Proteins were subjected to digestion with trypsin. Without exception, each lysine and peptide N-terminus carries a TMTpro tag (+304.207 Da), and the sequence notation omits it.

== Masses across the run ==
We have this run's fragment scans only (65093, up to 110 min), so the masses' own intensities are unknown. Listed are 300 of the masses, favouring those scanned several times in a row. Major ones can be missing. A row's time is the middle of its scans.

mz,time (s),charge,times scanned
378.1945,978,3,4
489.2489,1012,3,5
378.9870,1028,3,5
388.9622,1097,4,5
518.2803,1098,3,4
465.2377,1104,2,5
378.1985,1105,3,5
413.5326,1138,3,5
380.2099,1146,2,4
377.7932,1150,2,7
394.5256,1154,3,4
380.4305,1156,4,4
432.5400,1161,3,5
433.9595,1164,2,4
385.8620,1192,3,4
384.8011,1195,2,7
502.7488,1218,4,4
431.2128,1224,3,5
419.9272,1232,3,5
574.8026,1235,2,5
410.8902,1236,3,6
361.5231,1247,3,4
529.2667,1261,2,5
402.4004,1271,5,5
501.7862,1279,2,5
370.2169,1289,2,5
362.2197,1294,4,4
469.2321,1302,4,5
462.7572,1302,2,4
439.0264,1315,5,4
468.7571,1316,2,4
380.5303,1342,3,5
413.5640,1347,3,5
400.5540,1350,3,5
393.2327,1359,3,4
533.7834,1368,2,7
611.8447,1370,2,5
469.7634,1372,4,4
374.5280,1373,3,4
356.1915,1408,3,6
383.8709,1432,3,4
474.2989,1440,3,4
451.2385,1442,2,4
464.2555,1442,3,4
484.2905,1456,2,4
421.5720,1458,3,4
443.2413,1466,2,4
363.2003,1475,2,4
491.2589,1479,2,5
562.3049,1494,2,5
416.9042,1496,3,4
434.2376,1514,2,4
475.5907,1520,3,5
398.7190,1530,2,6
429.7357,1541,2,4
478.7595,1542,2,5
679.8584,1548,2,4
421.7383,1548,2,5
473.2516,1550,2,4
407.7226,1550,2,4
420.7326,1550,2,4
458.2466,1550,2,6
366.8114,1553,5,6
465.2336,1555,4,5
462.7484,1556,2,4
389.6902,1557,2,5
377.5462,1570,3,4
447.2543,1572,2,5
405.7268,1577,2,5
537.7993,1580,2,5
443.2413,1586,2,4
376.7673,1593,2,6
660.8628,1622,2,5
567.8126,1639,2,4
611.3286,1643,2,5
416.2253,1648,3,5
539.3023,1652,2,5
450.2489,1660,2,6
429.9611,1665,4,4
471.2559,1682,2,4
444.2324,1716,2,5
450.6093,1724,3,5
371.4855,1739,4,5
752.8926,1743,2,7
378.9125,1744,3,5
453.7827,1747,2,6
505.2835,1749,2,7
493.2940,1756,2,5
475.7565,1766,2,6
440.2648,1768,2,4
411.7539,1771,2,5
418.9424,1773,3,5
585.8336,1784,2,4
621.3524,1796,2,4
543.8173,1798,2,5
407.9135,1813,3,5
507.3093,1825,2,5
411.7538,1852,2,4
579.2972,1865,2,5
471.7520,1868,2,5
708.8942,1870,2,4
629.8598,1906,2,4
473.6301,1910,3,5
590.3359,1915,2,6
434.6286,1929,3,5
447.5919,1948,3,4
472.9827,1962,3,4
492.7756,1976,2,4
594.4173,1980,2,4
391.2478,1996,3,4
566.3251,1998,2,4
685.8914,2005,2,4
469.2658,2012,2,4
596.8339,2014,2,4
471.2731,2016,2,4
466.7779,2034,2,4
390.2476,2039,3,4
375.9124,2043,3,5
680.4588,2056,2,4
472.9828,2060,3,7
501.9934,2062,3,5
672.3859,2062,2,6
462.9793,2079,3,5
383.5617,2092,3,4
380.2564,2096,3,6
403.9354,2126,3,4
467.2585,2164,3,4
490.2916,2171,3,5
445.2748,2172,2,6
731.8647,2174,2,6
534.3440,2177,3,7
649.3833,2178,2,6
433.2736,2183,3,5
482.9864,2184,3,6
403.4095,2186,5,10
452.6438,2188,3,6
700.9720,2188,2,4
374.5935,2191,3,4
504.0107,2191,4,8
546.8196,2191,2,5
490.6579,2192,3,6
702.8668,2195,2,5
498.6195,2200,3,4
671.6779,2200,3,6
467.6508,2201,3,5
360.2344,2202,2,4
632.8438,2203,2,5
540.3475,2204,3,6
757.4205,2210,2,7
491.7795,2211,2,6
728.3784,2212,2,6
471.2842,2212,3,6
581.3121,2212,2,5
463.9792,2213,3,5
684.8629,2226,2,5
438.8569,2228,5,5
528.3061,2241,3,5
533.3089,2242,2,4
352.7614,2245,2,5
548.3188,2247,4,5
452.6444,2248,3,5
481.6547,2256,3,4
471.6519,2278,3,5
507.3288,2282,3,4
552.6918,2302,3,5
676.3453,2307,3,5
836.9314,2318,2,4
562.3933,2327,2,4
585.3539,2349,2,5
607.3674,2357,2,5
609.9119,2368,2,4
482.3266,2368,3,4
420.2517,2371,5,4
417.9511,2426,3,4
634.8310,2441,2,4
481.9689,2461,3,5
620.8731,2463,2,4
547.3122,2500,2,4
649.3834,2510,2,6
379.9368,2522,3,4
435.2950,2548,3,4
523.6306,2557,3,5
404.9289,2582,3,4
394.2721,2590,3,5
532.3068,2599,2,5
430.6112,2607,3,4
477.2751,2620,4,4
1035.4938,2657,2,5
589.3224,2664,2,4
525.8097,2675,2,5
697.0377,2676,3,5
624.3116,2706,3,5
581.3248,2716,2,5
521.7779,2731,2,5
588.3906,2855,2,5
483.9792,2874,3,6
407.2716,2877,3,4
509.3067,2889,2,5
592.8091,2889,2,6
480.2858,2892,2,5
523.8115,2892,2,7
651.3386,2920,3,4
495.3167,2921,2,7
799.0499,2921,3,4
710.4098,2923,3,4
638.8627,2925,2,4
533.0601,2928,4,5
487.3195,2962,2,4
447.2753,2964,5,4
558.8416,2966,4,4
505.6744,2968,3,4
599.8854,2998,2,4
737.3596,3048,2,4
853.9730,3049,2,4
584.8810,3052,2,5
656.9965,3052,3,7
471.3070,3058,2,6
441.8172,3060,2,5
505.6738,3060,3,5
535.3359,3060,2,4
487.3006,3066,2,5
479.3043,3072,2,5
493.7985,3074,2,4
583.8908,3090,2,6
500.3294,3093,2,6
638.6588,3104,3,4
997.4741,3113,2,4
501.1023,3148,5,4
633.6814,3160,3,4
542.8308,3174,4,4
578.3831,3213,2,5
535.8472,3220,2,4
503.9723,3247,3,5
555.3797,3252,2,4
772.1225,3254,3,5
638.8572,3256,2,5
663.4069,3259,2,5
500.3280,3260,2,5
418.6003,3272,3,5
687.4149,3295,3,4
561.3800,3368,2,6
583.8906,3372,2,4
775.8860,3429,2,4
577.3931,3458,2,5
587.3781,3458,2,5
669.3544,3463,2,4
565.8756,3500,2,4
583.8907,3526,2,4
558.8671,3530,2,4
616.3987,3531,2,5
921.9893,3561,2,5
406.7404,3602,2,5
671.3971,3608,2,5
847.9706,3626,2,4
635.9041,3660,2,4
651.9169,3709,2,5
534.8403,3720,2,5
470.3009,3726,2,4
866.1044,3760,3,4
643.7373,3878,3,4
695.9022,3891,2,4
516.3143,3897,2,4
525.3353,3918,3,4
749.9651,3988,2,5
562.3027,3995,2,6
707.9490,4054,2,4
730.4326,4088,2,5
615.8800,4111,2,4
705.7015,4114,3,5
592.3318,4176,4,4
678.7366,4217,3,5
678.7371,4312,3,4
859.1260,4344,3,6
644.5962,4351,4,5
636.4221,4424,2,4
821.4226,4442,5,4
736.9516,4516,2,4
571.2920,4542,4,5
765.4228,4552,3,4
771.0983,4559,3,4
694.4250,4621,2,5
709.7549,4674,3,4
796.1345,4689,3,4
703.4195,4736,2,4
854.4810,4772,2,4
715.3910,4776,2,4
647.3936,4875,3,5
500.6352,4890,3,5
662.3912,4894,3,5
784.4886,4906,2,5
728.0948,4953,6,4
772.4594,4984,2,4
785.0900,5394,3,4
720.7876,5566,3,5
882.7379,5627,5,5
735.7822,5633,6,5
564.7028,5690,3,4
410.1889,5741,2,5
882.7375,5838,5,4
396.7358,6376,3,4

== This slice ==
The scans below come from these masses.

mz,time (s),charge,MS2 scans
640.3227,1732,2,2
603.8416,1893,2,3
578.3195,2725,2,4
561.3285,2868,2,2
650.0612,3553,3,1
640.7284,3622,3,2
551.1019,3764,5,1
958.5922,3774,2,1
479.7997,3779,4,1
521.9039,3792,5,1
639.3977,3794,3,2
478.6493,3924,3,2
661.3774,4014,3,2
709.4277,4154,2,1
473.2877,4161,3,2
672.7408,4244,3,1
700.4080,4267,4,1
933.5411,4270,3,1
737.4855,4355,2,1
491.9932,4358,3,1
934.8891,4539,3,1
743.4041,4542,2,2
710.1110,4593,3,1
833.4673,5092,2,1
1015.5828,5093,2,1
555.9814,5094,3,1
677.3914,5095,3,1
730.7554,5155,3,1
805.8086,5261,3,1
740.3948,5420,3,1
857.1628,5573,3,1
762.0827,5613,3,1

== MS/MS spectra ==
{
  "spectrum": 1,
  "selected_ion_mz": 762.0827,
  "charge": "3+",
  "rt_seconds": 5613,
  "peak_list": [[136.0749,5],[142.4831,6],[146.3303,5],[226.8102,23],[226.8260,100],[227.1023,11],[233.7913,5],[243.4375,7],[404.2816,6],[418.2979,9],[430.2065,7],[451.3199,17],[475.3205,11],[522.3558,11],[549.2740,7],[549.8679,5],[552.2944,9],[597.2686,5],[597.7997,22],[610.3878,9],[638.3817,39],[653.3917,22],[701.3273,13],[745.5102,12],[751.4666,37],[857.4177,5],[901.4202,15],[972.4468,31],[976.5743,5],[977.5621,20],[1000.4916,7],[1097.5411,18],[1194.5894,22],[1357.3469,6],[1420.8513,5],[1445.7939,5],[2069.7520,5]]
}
Match: IGYLPEIPPVYADMFVR
How sure: 99%
Explained peaks: y(4) 552.2944 | y(7) 901.4202 | y(8) 1000.4916 | y(9) 1097.5411 | y(9)^2+ 549.2740 | y(10) 1194.5894 | y(10)^2+ 597.7997 | b(1) 418.2979 | b(2) 475.3205 | b(3) 638.3817 | b(4) 751.4666 | b(6) 977.5621 | a(3) 610.3878 | int PE 227.1023 | imm Y 136.0749

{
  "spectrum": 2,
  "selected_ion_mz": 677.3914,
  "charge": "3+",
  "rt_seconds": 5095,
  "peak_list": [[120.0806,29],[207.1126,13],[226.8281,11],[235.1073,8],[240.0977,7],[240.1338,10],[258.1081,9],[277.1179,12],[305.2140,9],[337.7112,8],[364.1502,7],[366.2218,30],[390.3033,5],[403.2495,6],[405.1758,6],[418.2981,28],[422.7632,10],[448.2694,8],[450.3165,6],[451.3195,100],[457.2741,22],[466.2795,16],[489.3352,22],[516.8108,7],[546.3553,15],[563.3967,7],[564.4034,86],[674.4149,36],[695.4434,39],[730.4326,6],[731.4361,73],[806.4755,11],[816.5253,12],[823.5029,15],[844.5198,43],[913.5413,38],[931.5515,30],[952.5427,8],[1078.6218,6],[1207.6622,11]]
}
Match: IAGQGLSFEQMLK
How sure: 99%
Explained peaks: y(1) 451.3195 | y(2) 564.4034 | y(3) 695.4434 | y(4) 823.5029 | y(5) 952.5427 | b(1) 418.2981 | b(2) 489.3352 | b(3) 546.3553 | b(4) 674.4149 | b(5) 731.4361 | b(6) 844.5198 | b(7) 931.5515 | b(8) 1078.6218 | b(9) 1207.6622 | y(4)-17 806.4755 | b(7)-18 913.5413 | a(1) 390.3033 | a(6) 816.5253 | int SF-28 207.1126 | int SF 235.1073 | int EQ-18 240.0977 | int EQ 258.1081 | int FE 277.1179 | int SFE 364.1502 | int FEQ 405.1758 | imm F 120.0806 | whole tag 305.2140

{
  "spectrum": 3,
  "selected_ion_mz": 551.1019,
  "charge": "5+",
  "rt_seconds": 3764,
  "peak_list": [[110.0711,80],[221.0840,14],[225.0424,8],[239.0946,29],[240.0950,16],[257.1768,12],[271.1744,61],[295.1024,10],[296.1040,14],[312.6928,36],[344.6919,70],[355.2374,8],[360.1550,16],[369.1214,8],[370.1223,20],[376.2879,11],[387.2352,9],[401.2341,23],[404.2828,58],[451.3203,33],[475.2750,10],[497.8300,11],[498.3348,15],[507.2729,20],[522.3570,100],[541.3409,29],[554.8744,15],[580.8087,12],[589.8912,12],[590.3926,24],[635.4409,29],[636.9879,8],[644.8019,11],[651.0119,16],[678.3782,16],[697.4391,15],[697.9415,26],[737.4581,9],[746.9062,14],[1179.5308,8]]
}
Match: VHM(ox)LPDFVHFNHNAHIAK
How sure: 99%
Explained peaks: y(1) 451.3203 | y(2) 522.3570 | y(3) 635.4409 | y(9)^2+ 678.3782 | y(10)^2+ 746.9062 | y(14)^3+ 651.0119 | b(1) 404.2828 | b(2) 541.3409 | b(2)^2+ 271.1744 | b(3)^2+ 344.6919 | b(4)^2+ 401.2341 | b(6)^2+ 507.2729 | b(7)^2+ 580.8087 | b(13)^3+ 636.9879 | b(4)-64 737.4581 | a(1) 376.2879 | int PDF 360.1550 | imm H 110.0711

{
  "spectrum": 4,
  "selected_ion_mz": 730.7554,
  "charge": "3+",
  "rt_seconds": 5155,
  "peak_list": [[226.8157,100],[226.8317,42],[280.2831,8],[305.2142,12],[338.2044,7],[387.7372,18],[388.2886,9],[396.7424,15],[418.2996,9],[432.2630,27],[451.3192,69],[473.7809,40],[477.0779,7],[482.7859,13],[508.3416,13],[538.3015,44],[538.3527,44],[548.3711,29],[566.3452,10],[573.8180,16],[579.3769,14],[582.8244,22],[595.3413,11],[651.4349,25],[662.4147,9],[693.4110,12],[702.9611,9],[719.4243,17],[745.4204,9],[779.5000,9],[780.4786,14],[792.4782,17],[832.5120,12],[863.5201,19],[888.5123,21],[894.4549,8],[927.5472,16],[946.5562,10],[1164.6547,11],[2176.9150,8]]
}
Match: ITSSVATEAVFELSK
How sure: 99%
Explained peaks: y(1) 451.3192 | y(2) 538.3527 | y(3) 651.4349 | y(4) 780.4786 | y(5) 927.5472 | b(1) 418.2996 | b(4) 693.4110 | b(5) 792.4782 | b(6) 863.5201 | b(9) 1164.6547 | b(7)-18 946.5562 | whole tag 305.2142

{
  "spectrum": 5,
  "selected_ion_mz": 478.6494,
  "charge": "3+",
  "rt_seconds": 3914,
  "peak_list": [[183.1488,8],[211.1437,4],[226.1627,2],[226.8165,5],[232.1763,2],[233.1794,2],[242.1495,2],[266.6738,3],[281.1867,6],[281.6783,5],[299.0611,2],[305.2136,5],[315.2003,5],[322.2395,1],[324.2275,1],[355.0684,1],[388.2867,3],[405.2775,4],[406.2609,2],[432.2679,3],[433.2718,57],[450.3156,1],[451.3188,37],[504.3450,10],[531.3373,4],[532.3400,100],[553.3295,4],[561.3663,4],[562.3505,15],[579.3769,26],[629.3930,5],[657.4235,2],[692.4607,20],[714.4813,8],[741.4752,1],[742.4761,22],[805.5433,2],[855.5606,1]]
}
Match: QVPILQK
How sure: 99%
Explained peaks: y(1) 451.3188 | y(1)^2+ 226.1627 | y(2) 579.3769 | y(3) 692.4607 | y(4) 805.5433 | b(1) 433.2718 | b(2) 532.3400 | b(3) 629.3930 | b(4) 742.4761 | b(5) 855.5606 | y(2)-18 561.3663 | y(2)-17 562.3505 | y(2)-17^2+ 281.6783 | a(1) 405.2775 | a(2) 504.3450 | a(4) 714.4813 | int PI-28 183.1488 | int PI 211.1437 | int LQ 242.1495 | int PIL 324.2275 | whole tag 305.2136

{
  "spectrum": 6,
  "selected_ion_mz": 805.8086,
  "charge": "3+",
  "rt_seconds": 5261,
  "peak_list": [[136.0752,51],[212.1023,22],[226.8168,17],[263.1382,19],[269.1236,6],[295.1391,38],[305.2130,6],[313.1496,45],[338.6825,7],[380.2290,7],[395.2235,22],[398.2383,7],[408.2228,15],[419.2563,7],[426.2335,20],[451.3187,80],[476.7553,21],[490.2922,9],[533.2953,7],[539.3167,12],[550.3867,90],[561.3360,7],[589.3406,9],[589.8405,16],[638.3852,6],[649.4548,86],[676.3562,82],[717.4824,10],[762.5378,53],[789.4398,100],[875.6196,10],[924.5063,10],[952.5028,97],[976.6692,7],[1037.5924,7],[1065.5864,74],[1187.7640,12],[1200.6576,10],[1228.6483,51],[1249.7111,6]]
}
Match: NAADLYLYPNTLIVVK
How sure: 99%
Explained peaks: y(1) 451.3187 | y(2) 550.3867 | y(3) 649.4548 | y(4) 762.5378 | y(5) 875.6196 | y(6) 976.6692 | y(8) 1187.7640 | b(1) 419.2563 | b(2) 490.2922 | b(4) 676.3562 | b(5) 789.4398 | b(6) 952.5028 | b(7) 1065.5864 | b(8) 1228.6483 | a(6) 924.5063 | a(7) 1037.5924 | a(8) 1200.6576 | int PN 212.1023 | int PNT-18 295.1391 | int PNT 313.1496 | int PNTL 426.2335 | int PNTLI 539.3167 | int PNTLIV 638.3852 | imm Y 136.0752 | whole tag 305.2130

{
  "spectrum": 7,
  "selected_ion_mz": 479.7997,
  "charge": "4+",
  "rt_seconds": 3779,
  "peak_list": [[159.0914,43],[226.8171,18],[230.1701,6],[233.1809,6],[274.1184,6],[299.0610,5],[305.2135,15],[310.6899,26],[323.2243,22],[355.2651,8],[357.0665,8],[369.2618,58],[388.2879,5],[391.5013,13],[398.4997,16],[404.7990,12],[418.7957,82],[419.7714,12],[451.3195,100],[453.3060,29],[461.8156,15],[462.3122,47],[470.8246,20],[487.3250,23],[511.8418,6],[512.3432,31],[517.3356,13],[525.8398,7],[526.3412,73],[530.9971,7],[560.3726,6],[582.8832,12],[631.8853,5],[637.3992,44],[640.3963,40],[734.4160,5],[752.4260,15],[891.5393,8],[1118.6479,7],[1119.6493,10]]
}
Match: KVSQLDWK
How sure: 99%
Explained peaks: y(1) 451.3195 | y(2) 637.3992 | y(3) 752.4260 | b(1)^2+ 369.2618 | b(2)^2+ 418.7957 | b(3)^2+ 462.3122 | b(4)^2+ 526.3412 | b(5)^2+ 582.8832 | b(6)^2+ 640.3963 | y(2)-17^2+ 310.6899 | y(3)-18 734.4160 | b(3)-18^2+ 453.3060 | b(4)-18^2+ 517.3356 | b(6)-17^2+ 631.8853 | imm W 159.0914 | whole tag 305.2135

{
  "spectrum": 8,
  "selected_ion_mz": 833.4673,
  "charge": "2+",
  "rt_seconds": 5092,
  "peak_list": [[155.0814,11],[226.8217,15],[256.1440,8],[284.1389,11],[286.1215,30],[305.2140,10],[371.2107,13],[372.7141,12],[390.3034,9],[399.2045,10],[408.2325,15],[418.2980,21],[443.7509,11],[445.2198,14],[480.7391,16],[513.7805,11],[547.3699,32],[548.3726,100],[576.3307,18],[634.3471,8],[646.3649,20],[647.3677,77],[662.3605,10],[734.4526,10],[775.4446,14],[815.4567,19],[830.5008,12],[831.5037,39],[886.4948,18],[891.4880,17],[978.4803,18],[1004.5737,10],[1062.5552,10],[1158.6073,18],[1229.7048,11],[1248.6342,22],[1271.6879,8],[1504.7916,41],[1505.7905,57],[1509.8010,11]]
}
Match: LWSAEIPNLYR
How sure: 55%
Not ruled out: LWSAEIPNIYR (30%)
Explained peaks (best match): y(5) 662.3605 | y(6) 775.4446 | y(9) 1062.5552 | y(10) 1248.6342 | b(1) 418.2980 | b(5) 891.4880 | b(6) 1004.5737 | a(1) 390.3034 | whole tag 305.2140
Looks chimeric with: AEAAPAATGGGIPGMLPWPK/3 at m/z 834.13, with y(2) 548.3726 | b(3) 576.3307 | b(4) 647.3677 | y(3) 734.4526 | b(6) 815.4567 | y(4) 831.5037 | b(7) 886.4948 | b(11) 1158.6073 | y(8) 1229.7048 | b(12) 1271.6879

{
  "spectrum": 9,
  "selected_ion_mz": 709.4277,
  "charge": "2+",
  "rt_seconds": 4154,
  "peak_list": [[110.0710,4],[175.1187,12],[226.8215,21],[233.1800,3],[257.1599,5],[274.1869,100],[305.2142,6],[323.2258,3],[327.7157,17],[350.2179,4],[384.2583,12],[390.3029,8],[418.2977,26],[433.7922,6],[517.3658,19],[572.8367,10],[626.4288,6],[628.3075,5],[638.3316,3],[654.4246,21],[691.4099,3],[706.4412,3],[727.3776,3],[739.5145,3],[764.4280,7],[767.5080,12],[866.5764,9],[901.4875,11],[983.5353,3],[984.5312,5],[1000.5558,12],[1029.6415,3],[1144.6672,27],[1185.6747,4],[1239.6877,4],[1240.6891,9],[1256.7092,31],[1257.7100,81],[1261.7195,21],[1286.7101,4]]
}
Match: LVHLVYDVR
How sure: 99%
Explained peaks: y(1) 175.1187 | y(2) 274.1869 | y(6) 764.4280 | y(7) 901.4875 | y(8) 1000.5558 | b(1) 418.2977 | b(2) 517.3658 | b(3) 654.4246 | b(4) 767.5080 | b(4)^2+ 384.2583 | b(5) 866.5764 | b(5)^2+ 433.7922 | b(6) 1029.6415 | b(7) 1144.6672 | b(7)^2+ 572.8367 | y(2)-17 257.1599 | y(8)-17 983.5353 | a(1) 390.3029 | a(3) 626.4288 | a(4) 739.5145 | int VHL 350.2179 | imm H 110.0710 | whole tag 305.2142

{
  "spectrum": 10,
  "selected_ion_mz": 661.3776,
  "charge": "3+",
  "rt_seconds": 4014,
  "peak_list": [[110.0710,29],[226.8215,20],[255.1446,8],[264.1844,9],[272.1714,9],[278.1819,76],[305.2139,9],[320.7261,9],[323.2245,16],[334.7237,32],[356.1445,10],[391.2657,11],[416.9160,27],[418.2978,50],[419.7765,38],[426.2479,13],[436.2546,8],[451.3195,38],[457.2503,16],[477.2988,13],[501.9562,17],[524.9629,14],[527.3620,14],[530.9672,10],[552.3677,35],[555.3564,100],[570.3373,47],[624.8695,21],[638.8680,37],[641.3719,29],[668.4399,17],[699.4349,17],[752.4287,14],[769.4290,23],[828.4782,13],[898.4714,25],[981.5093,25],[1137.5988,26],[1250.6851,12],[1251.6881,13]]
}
Match: LHILGVM(ox)EQAINAPR
How sure: 99%
Explained peaks: y(2) 272.1714 | y(4) 457.2503 | y(5) 570.3373 | y(6) 641.3719 | y(7) 769.4290 | y(8) 898.4714 | b(1) 418.2978 | b(2) 555.3564 | b(2)^2+ 278.1819 | b(3) 668.4399 | b(3)^2+ 334.7237 | b(4)^2+ 391.2657 | b(5)^2+ 419.7765 | y(2)-17 255.1446 | y(9)-64 981.5093 | y(11)-64 1137.5988 | y(12)-64 1250.6851 | a(2) 527.3620 | imm H 110.0710 | whole tag 305.2139 | y(12)-64 isotope 1251.6881

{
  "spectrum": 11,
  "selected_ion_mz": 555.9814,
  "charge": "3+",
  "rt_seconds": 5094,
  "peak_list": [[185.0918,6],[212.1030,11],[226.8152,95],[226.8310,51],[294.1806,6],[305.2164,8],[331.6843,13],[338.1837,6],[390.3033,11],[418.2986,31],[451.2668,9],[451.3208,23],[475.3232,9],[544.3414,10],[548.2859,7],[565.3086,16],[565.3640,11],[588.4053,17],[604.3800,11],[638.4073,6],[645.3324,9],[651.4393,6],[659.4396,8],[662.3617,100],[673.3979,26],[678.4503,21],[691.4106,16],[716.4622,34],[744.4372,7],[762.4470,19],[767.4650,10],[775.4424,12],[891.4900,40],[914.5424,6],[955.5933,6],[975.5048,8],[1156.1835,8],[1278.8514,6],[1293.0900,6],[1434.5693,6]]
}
Match: LWSAEIPNLYR
How sure: 65%
Not ruled out: LWSAEIPNIYR (35%)
Explained peaks (best match): y(2) 338.1837 | y(3) 451.2668 | y(4) 565.3086 | y(5) 662.3617 | y(5)^2+ 331.6843 | y(6) 775.4424 | b(1) 418.2986 | b(2) 604.3800 | b(3) 691.4106 | b(4) 762.4470 | b(5) 891.4900 | y(4)-17 548.2859 | y(5)-17 645.3324 | b(3)-18 673.3979 | b(4)-18 744.4372 | a(1) 390.3033 | int PN 212.1030 | whole tag 305.2164

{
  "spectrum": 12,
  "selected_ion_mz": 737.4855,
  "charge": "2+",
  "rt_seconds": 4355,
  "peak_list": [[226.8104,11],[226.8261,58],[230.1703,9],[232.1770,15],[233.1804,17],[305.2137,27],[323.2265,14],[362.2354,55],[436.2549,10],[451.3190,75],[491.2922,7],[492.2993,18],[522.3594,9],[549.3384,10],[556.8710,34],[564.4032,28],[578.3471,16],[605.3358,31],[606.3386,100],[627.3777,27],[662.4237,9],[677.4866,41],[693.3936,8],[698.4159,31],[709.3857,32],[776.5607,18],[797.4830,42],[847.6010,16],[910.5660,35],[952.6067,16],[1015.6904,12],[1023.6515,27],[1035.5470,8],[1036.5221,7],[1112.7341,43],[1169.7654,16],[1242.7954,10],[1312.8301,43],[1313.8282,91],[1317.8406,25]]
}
Match: HLLELIK
How sure: 35%
Not ruled out: HILELLK (35%); another sequence or form (30%)
Explained peaks (best match): y(1) 451.3190 | y(2) 564.4032 | y(3) 677.4866 | b(4) 797.4830 | b(5) 910.5660 | b(6) 1023.6515 | whole tag 305.2137

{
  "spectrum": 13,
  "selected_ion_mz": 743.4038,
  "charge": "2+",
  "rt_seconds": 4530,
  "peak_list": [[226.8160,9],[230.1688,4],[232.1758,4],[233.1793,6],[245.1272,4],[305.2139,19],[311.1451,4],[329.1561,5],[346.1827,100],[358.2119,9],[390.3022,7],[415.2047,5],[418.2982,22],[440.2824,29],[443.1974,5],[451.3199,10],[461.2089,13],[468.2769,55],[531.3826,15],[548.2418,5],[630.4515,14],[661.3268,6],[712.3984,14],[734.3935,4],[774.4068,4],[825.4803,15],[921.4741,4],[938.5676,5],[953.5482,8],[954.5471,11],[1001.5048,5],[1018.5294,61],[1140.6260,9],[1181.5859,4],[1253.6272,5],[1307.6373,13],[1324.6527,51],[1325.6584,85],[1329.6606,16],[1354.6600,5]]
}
Match: YPFLLSN(deam)GNR
How sure: 99%
Explained peaks: y(3) 346.1827 | y(4) 461.2089 | y(5) 548.2418 | y(6) 661.3268 | y(7) 774.4068 | y(8) 921.4741 | y(9) 1018.5294 | b(1) 468.2769 | b(3) 712.3984 | b(4) 825.4803 | b(5) 938.5676 | b(7) 1140.6260 | y(3)-17 329.1561 | y(4)-18 443.1974 | y(9)-17 1001.5048 | a(1) 440.2824 | precursor-18^2+ 734.3935 | int PF 245.1272 | int PFL 358.2119 | whole tag 305.2139

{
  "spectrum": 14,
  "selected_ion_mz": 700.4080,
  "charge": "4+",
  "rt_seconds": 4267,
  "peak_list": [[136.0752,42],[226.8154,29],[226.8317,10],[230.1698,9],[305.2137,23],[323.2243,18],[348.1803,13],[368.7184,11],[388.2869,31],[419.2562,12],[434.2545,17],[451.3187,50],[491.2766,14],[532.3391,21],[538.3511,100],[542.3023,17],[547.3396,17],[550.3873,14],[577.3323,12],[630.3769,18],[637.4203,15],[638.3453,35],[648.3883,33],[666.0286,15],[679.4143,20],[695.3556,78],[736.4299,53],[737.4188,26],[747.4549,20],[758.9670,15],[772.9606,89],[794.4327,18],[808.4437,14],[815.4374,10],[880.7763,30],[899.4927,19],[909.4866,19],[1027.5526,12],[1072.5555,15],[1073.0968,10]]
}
Match: EITVTTYKPFTGAGSVSK
How sure: 90%
Explained peaks: y(1) 451.3187 | y(2) 538.3511 | y(3) 637.4203 | b(1) 434.2545 | b(2) 547.3396 | b(3) 648.3883 | b(4) 747.4549 | b(8)^2+ 772.9606 | b(3)-18 630.3769 | b(15)-17^2+ 1073.0968 | imm Y 136.0752 | whole tag 305.2137

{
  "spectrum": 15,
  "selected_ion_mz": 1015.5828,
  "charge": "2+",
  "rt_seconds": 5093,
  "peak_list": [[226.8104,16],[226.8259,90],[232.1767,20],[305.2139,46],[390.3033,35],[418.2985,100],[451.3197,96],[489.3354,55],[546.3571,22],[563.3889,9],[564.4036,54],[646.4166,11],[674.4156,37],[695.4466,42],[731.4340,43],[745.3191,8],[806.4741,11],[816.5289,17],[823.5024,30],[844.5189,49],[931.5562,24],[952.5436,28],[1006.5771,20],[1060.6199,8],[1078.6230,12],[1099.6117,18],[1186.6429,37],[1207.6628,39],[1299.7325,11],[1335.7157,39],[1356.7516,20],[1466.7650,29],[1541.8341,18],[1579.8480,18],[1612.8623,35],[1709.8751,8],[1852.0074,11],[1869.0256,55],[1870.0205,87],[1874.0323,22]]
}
The same neutral mass as scan 2, in a different charge state and at about the same time. Shared peaks include scan 2's b(7), b(8), b(9), y(1), y(2), y(3), y(4) and y(5).
Match: IAGQGLSFEQMLK
How sure: 99%
Explained peaks: y(1) 451.3197 | y(2) 564.4036 | y(3) 695.4466 | y(4) 823.5024 | y(5) 952.5436 | y(6) 1099.6117 | y(7) 1186.6429 | y(8) 1299.7325 | y(9) 1356.7516 | y(11) 1541.8341 | y(12) 1612.8623 | b(1) 418.2985 | b(2) 489.3354 | b(3) 546.3571 | b(4) 674.4156 | b(5) 731.4340 | b(6) 844.5189 | b(7) 931.5562 | b(8) 1078.6230 | b(9) 1207.6628 | b(10) 1335.7157 | b(11) 1466.7650 | b(12) 1579.8480 | y(4)-17 806.4741 | b(8)-18 1060.6199 | a(1) 390.3033 | a(4) 646.4166 | a(6) 816.5289 | precursor-18^2+ 1006.5771 | whole tag 305.2139

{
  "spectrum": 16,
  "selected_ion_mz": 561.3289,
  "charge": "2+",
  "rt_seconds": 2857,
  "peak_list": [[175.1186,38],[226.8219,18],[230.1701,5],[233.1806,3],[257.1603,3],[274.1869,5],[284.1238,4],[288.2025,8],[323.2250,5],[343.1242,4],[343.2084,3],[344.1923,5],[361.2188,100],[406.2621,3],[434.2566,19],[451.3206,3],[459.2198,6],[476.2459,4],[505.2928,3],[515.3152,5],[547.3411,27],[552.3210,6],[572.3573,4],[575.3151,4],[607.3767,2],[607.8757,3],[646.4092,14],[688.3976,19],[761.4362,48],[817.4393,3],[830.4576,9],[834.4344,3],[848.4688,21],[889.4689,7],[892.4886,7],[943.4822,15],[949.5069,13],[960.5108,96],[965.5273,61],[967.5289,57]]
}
Match: EIVDSVR
How sure: 99%
Explained peaks: y(1) 175.1186 | y(2) 274.1869 | y(3) 361.2188 | y(4) 476.2459 | y(5) 575.3151 | y(6) 688.3976 | b(1) 434.2566 | b(2) 547.3411 | b(3) 646.4092 | b(4) 761.4362 | b(5) 848.4688 | y(2)-17 257.1603 | y(3)-18 343.2084 | y(3)-17 344.1923 | y(4)-17 459.2198 | b(5)-18 830.4576 | a(1) 406.2621 | precursor-18^2+ 552.3210

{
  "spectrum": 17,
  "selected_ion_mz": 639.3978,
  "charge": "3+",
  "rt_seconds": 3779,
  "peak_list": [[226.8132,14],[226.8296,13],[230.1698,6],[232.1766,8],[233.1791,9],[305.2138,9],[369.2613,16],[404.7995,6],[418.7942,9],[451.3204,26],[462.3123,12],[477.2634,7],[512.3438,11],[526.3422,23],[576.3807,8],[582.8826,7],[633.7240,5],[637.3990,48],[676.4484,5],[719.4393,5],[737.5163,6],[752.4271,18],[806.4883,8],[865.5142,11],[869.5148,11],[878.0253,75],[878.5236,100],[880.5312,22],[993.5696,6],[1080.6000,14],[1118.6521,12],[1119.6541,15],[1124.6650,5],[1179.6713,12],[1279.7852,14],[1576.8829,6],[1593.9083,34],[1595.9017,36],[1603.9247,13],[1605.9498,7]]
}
The same neutral mass as scan 7, in a different charge state and at about the same time. Shared peaks include that scan's b(1)^2+, b(2)^2+, b(3)^2+, b(4)^2+, b(5)^2+, y(1), y(2) and y(3).
Match: KVSQLDWK
How sure: 99%
Explained peaks: y(1) 451.3204 | y(2) 637.3990 | y(3) 752.4271 | y(4) 865.5142 | y(5) 993.5696 | y(6) 1080.6000 | y(7) 1179.6713 | b(1) 737.5163 | b(1)^2+ 369.2613 | b(2)^2+ 418.7942 | b(3)^2+ 462.3123 | b(4)^2+ 526.3422 | b(5)^2+ 582.8826 | b(6) 1279.7852 | precursor-17^3+ 633.7240 | whole tag 305.2138

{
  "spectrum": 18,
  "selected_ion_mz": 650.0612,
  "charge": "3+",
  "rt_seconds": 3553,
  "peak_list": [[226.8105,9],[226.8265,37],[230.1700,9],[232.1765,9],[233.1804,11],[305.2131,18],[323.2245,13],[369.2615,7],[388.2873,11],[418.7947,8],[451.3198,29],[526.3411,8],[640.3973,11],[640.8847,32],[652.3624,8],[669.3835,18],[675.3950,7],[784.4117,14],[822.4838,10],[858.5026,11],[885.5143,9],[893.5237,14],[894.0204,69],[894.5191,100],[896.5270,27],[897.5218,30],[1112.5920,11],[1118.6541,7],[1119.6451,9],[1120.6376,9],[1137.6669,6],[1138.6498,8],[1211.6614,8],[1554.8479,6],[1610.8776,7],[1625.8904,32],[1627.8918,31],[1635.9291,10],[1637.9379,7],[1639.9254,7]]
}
Relative to scan 17, this peptide measures about 31.99 Da heavier. Recurring here: scan 17's b(1)^2+, b(2)^2+, b(4)^2+ and y(1). Shifted by that mass: that scan's y(2) to 669.3835, y(3) to 784.4117, y(6) to 1112.5920, y(7) to 1211.6614.
Match: KVSQLDW(diox)K
How sure: 90%
Explained peaks: y(1) 451.3198 | y(2) 669.3835 | y(3) 784.4117 | y(6) 1112.5920 | y(7) 1211.6614 | b(1)^2+ 369.2615 | b(2)^2+ 418.7947 | b(4)^2+ 526.3411 | b(6)^2+ 640.3973 | y(2)-17 652.3624 | whole tag 305.2131

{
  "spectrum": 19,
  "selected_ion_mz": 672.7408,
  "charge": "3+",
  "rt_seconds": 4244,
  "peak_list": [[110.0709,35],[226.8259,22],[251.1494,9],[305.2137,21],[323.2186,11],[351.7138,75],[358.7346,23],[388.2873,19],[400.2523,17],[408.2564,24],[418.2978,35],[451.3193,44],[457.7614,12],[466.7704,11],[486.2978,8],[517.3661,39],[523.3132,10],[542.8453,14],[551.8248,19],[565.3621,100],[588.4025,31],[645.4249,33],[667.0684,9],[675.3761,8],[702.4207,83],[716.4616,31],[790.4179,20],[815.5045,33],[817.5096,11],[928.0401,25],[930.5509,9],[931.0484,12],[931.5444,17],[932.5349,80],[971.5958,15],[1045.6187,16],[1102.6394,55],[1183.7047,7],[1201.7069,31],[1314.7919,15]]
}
Match: LVAGATDLGVLHNK
How sure: 99%
Explained peaks: y(1) 451.3193 | y(2) 565.3621 | y(3) 702.4207 | y(3)^2+ 351.7138 | y(4) 815.5045 | y(4)^2+ 408.2564 | y(6) 971.5958 | y(6)^2+ 486.2978 | y(7)^2+ 542.8453 | b(1) 418.2978 | b(2) 517.3661 | b(3) 588.4025 | b(4) 645.4249 | b(5) 716.4616 | b(6) 817.5096 | b(7) 932.5349 | b(8) 1045.6187 | b(9) 1102.6394 | b(10) 1201.7069 | b(11) 1314.7919 | b(10)-18 1183.7047 | precursor-17^3+ 667.0684 | int LH 251.1494 | imm H 110.0709 | whole tag 305.2137

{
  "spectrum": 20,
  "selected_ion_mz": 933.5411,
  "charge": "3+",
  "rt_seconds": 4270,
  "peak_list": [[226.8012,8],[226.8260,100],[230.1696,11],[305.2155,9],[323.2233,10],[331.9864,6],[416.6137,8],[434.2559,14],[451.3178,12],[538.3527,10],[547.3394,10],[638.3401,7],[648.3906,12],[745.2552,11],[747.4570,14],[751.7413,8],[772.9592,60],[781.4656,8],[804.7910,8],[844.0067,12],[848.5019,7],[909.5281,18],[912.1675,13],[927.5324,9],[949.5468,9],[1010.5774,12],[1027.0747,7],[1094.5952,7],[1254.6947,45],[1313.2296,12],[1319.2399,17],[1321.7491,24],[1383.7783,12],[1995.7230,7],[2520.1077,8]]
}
Same neutral mass as scan 14, in a different charge state and at about the same time. The peaks in common include scan 14's b(1), b(2), b(3), b(4), b(8)^2+, y(1) and y(2).
Match: EITVTTYKPFTGAGSVSK
How sure: 99%
Explained peaks: y(1) 451.3178 | y(2) 538.3527 | y(5) 781.4656 | y(7) 909.5281 | y(8) 1010.5774 | y(10) 1254.6947 | y(11)^2+ 844.0067 | b(1) 434.2559 | b(2) 547.3394 | b(3) 648.3906 | b(4) 747.4570 | b(5) 848.5019 | b(6) 949.5468 | b(8)^2+ 772.9592 | b(7)-18 1094.5952 | precursor-18^3+ 927.5324 | whole tag 305.2155

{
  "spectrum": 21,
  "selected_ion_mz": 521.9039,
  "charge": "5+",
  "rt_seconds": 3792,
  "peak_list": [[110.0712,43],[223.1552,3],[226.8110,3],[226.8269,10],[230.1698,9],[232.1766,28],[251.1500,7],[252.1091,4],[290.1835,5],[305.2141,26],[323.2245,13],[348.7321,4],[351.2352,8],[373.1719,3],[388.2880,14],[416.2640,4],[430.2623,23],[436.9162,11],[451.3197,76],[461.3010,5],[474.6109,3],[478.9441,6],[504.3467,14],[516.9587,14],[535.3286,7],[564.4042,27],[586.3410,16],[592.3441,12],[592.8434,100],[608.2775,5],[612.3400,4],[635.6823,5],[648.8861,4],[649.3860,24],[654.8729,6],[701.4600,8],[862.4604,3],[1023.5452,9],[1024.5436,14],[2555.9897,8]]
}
Match: AGGQVIAPWLHNLDQHLK
How sure: 75%
Not ruled out: another sequence or form (25%)
Explained peaks: y(1) 451.3197 | y(2) 564.4042 | y(3) 701.4600 | y(3)^2+ 351.2352 | y(7)^2+ 586.3410 | y(8)^2+ 654.8729 | y(8)^3+ 436.9162 | y(9)^3+ 474.6109 | imm H 110.0712 | whole tag 305.2141

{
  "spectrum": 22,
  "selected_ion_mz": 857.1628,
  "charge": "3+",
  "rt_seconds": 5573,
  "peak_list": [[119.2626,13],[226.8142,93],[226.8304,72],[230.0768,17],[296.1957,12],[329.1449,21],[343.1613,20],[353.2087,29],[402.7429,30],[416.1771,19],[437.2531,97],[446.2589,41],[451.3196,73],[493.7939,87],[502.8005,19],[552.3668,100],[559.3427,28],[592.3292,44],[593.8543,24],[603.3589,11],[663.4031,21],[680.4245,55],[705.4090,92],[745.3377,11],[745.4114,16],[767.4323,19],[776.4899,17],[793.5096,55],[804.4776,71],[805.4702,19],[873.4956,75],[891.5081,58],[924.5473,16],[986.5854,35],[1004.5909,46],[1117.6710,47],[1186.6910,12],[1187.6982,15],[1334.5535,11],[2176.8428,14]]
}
Match: DTALVSLISVNDLMLQTK
How sure: 99%
Explained peaks: y(1) 451.3196 | y(2) 552.3668 | y(3) 680.4245 | y(4) 793.5096 | y(5) 924.5473 | b(3) 592.3292 | b(4) 705.4090 | b(5) 804.4776 | b(6) 891.5081 | b(7) 1004.5909 | b(8) 1117.6710 | y(3)-17 663.4031 | y(4)-17 776.4899 | b(6)-18 873.4956 | b(7)-18 986.5854 | b(9)-18 1186.6910 | int ND 230.0768 | int VND 329.1449 | int NDL 343.1613 | int SVND 416.1771 | b(9)-18 isotope 1187.6982

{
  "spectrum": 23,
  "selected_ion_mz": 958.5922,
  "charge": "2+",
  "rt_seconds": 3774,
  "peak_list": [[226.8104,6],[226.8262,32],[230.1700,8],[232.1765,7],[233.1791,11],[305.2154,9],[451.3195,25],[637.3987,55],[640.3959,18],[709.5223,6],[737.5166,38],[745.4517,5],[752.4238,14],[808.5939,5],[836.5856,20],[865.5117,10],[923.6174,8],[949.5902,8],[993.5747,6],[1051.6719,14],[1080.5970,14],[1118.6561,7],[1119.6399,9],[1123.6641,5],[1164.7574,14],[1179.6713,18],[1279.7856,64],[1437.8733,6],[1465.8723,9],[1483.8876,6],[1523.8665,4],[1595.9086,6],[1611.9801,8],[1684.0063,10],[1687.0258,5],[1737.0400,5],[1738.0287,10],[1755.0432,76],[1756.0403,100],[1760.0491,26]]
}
The same neutral mass as scan 7, in a different charge state and at about the same time. Recurring here: scan 7's b(6)^2+, y(1), y(2) and y(3).
Match: KVSQLDWK
How sure: 99%
Explained peaks: y(1) 451.3195 | y(2) 637.3987 | y(3) 752.4238 | y(4) 865.5117 | y(5) 993.5747 | y(6) 1080.5970 | y(7) 1179.6713 | b(1) 737.5166 | b(2) 836.5856 | b(3) 923.6174 | b(4) 1051.6719 | b(5) 1164.7574 | b(6) 1279.7856 | b(6)^2+ 640.3959 | b(7) 1465.8723 | a(1) 709.5223 | a(2) 808.5939 | a(7) 1437.8733 | precursor-18^2+ 949.5902 | whole tag 305.2154

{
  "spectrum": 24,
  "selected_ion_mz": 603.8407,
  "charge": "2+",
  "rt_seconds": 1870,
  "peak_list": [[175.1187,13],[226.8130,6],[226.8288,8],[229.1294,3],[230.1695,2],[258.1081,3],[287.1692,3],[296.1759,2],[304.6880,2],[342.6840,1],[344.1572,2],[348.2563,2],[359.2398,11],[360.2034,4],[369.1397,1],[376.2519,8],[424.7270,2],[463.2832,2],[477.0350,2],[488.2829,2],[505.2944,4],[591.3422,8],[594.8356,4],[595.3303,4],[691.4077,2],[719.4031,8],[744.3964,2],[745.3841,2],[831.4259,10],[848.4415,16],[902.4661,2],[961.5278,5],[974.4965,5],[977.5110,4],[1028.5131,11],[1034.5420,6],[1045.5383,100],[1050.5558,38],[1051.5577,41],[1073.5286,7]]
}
Match: ASQQQ(deam)LAR
How sure: 99%
Explained peaks: y(1) 175.1187 | y(3) 359.2398 | y(4) 488.2829 | y(6) 744.3964 | y(7) 831.4259 | b(1) 376.2519 | b(2) 463.2832 | b(3) 591.3422 | b(4) 719.4031 | b(5) 848.4415 | b(6) 961.5278 | y(2)-17 229.1294 | a(1) 348.2563 | a(4) 691.4077 | precursor-18^2+ 594.8356 | precursor-17^2+ 595.3303 | int SQQ 344.1572

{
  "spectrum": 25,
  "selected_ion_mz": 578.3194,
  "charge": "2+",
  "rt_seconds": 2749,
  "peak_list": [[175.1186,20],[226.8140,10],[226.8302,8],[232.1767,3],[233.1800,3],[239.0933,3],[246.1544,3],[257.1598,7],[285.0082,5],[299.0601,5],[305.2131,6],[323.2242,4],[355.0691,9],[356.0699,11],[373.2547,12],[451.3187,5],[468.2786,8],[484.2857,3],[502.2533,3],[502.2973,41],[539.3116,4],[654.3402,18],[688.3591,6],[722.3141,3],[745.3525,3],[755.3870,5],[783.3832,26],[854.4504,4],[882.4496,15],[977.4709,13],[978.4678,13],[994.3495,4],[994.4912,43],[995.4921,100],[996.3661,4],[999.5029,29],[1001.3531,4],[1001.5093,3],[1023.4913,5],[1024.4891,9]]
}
Match: YADEVVR
How sure: 99%
Explained peaks: y(1) 175.1186 | y(3) 373.2547 | y(4) 502.2973 | y(6) 688.3591 | b(1) 468.2786 | b(2) 539.3116 | b(3) 654.3402 | b(4) 783.3832 | b(5) 882.4496 | y(2)-17 257.1598 | y(4)-18 484.2857 | a(4) 755.3870 | a(5) 854.4504 | whole tag 305.2131

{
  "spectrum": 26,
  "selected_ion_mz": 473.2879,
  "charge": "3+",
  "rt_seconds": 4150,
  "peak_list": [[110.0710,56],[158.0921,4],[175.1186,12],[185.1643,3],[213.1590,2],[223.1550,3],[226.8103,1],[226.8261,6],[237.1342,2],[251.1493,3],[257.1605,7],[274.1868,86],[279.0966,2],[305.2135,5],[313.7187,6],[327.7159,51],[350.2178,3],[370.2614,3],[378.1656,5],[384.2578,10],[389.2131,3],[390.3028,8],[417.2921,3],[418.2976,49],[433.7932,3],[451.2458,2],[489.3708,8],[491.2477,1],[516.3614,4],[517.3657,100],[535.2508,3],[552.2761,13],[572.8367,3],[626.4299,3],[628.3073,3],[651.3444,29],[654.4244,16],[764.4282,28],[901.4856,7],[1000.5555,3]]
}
The same neutral mass as scan 9, in a different charge state and at about the same time. Shared peaks include that scan's b(4)^2+, b(5)^2+, b(7)^2+, y(1), y(2), y(6), y(7) and y(8).
Match: LVHLVYDVR
How sure: 99%
Explained peaks: y(1) 175.1186 | y(2) 274.1868 | y(3) 389.2131 | y(4) 552.2761 | y(5) 651.3444 | y(6) 764.4282 | y(7) 901.4856 | y(7)^2+ 451.2458 | y(8) 1000.5555 | b(1) 418.2976 | b(2) 517.3657 | b(3) 654.4244 | b(3)^2+ 327.7159 | b(4)^2+ 384.2578 | b(5)^2+ 433.7932 | b(7)^2+ 572.8367 | y(1)-17 158.0921 | y(2)-17 257.1605 | y(4)-17 535.2508 | a(1) 390.3028 | a(2) 489.3708 | a(3) 626.4299 | int LV-28 185.1643 | int LV 213.1590 | int HL-28 223.1550 | int VH 237.1342 | int HL 251.1493 | int YD 279.0966 | int VHL 350.2178 | int VYD 378.1656 | int LVYD 491.2477 | imm H 110.0710 | whole tag 305.2135

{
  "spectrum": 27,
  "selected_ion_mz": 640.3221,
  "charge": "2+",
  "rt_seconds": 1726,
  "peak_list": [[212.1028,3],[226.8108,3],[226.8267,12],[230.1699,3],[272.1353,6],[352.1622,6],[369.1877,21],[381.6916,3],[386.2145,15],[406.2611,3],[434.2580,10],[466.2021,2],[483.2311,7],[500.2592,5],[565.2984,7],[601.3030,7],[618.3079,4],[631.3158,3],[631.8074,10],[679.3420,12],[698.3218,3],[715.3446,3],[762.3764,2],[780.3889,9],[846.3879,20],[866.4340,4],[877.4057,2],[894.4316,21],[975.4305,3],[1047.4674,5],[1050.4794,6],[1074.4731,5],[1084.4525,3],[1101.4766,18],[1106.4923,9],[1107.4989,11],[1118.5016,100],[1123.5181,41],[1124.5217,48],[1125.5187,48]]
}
Match: EMNTNPNR
How sure: 99%
Explained peaks: y(3) 386.2145 | y(4) 500.2592 | y(5) 601.3030 | y(6) 715.3446 | y(7) 846.3879 | b(1) 434.2580 | b(2) 565.2984 | b(3) 679.3420 | b(4) 780.3889 | b(5) 894.4316 | y(2)-17 272.1353 | y(3)-17 369.1877 | y(4)-17 483.2311 | y(6)-17 698.3218 | b(4)-18 762.3764 | b(5)-17 877.4057 | a(1) 406.2611 | a(5) 866.4340 | precursor-18^2+ 631.3158 | precursor-17^2+ 631.8074

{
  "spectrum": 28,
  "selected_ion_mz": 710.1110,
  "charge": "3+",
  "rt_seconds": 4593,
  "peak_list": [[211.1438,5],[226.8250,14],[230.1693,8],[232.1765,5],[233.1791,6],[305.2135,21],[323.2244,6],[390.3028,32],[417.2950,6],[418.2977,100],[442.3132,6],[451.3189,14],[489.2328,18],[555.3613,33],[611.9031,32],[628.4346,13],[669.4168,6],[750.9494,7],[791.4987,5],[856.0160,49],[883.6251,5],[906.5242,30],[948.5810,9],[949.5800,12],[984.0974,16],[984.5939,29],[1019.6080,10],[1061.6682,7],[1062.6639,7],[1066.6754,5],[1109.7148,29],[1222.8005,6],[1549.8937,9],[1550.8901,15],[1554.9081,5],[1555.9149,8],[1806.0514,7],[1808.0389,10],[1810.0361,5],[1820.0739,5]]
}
Match: LPLYDLPEKK
How sure: 99%
Explained peaks: y(1) 451.3189 | y(2) 883.6251 | y(2)^2+ 442.3132 | y(4) 1109.7148 | y(4)^2+ 555.3613 | y(5) 1222.8005 | y(5)^2+ 611.9031 | y(6)^2+ 669.4168 | y(7)^2+ 750.9494 | y(9)^2+ 856.0160 | b(1) 418.2977 | b(3) 628.4346 | b(4) 791.4987 | b(5) 906.5242 | b(6) 1019.6080 | a(1) 390.3028 | int PL 211.1438 | int PLYD 489.2328 | whole tag 305.2135

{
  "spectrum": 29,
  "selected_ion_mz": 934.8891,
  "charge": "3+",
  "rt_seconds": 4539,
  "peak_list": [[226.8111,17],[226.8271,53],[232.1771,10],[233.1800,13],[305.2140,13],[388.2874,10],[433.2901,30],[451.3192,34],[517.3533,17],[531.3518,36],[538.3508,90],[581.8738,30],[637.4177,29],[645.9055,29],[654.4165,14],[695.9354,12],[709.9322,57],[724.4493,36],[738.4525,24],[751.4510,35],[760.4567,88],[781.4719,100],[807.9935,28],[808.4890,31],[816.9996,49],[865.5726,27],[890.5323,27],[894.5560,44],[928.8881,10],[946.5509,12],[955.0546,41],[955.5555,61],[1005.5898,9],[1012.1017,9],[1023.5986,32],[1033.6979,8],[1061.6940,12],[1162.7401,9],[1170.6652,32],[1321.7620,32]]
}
Match: KQPVTQQTLFELGSVSK
How sure: 99%
Explained peaks: y(1) 451.3192 | y(2) 538.3508 | y(3) 637.4177 | y(4) 724.4493 | y(5) 781.4719 | y(6) 894.5560 | y(7) 1023.5986 | y(8) 1170.6652 | b(2) 865.5726 | b(2)^2+ 433.2901 | b(4) 1061.6940 | b(4)^2+ 531.3518 | b(5) 1162.7401 | b(5)^2+ 581.8738 | b(6)^2+ 645.9055 | b(7)^2+ 709.9322 | b(8)^2+ 760.4567 | b(9)^2+ 816.9996 | b(10)^2+ 890.5323 | b(11)^2+ 955.0546 | y(7)-18 1005.5898 | b(8)-18^2+ 751.4510 | b(9)-18^2+ 807.9935 | b(9)-17^2+ 808.4890 | a(4) 1033.6979 | precursor-18^3+ 928.8881 | whole tag 305.2140 | b(11)^2+ isotope 955.5555

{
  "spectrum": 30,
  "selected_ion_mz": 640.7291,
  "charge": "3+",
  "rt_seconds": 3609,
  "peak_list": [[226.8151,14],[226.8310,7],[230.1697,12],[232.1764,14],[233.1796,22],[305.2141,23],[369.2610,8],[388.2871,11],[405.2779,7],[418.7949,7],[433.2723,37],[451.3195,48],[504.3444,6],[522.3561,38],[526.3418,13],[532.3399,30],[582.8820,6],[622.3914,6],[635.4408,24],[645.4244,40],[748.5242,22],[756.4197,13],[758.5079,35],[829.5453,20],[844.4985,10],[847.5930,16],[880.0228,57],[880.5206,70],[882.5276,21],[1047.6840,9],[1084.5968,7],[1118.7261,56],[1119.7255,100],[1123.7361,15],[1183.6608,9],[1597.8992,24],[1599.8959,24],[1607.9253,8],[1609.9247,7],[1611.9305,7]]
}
Match: KVSQLDW(kyn)K
How sure: 40%
Not ruled out: another sequence or form (60%)
Explained peaks: y(1) 451.3195 | y(3) 756.4197 | y(6) 1084.5968 | y(7) 1183.6608 | b(1)^2+ 369.2610 | b(2)^2+ 418.7949 | b(4)^2+ 526.3418 | b(5)^2+ 582.8820 | whole tag 305.2141

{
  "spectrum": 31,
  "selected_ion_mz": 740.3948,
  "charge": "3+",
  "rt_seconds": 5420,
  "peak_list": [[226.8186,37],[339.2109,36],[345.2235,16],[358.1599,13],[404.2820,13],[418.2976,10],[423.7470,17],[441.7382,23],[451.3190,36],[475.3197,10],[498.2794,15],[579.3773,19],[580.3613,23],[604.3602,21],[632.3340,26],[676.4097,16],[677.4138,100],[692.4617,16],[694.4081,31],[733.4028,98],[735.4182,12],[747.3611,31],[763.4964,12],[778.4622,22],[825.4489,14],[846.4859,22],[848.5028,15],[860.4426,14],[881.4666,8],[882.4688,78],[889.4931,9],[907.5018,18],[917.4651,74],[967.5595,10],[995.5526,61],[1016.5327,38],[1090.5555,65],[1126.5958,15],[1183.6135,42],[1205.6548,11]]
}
Match: VAEEIEDIVGIDATDAVR
How sure: 99%
Explained peaks: y(3) 345.2235 | y(6) 632.3340 | y(7) 747.3611 | y(8) 860.4426 | y(9) 917.4651 | y(10) 1016.5327 | b(1) 404.2820 | b(2) 475.3197 | b(3) 604.3602 | b(4) 733.4028 | b(5) 846.4859 | b(7) 1090.5555 | int IED 358.1599
Looks chimeric with: SITELVEEIHALGAK/3 at m/z 740.10, with y(1) 451.3190 | y(3) 579.3773 | y(4) 692.4617 | b(4) 735.4182 | y(5) 763.4964 | b(5) 848.5028 | b(8) 1205.6548

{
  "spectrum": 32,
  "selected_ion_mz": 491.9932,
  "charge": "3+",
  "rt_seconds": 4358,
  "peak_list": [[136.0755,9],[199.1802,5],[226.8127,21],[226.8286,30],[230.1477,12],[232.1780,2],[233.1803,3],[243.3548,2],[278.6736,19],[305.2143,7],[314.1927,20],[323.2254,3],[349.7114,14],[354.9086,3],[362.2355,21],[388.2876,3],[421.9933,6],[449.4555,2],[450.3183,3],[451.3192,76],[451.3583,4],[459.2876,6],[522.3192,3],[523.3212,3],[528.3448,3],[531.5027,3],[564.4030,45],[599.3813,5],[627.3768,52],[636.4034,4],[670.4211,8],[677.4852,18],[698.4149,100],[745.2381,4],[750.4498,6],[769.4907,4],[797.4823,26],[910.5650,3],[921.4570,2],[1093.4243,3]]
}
Match: HLLELIK
How sure: 40%
Not ruled out: HILELLK (40%); another sequence or form (20%)
Explained peaks (best match): y(1) 451.3192 | y(2) 564.4030 | y(3) 677.4852 | b(4) 797.4823 | b(5) 910.5650 | a(4) 769.4907 | whole tag 305.2143

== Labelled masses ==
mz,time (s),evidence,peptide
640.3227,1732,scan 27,EMNTNPNR
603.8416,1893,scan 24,ASQQQ(deam)LAR
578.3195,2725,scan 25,YADEVVR
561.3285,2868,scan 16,EIVDSVR
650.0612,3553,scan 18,KVSQLDW(diox)K
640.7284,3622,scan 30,KVSQLDW(kyn)K (only a guess)
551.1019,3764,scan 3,VHM(ox)LPDFVHFNHNAHIAK
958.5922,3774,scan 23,KVSQLDWK
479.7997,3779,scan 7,KVSQLDWK
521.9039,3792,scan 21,AGGQVIAPWLHNLDQHLK (uncertain)
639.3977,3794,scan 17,KVSQLDWK
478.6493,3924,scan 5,QVPILQK
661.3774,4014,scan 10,LHILGVM(ox)EQAINAPR
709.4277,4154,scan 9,LVHLVYDVR
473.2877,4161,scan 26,LVHLVYDVR
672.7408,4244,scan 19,LVAGATDLGVLHNK
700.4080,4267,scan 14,EITVTTYKPFTGAGSVSK
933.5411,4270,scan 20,EITVTTYKPFTGAGSVSK
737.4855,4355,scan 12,HLLELIK (only a guess)
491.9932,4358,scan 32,HLLELIK (I or L uncertain)
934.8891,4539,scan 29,KQPVTQQTLFELGSVSK
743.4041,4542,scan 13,YPFLLSN(deam)GNR
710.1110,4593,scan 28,LPLYDLPEKK
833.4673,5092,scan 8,LWSAEIPNLYR (I or L uncertain)
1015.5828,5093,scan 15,IAGQGLSFEQMLK
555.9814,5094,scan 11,LWSAEIPNLYR (I or L uncertain)
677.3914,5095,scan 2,IAGQGLSFEQMLK
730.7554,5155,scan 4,ITSSVATEAVFELSK
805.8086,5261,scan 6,NAADLYLYPNTLIVVK
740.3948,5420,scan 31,VAEEIEDIVGIDATDAVR
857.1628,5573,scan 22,DTALVSLISVNDLMLQTK
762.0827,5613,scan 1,IGYLPEIPPVYADMFVR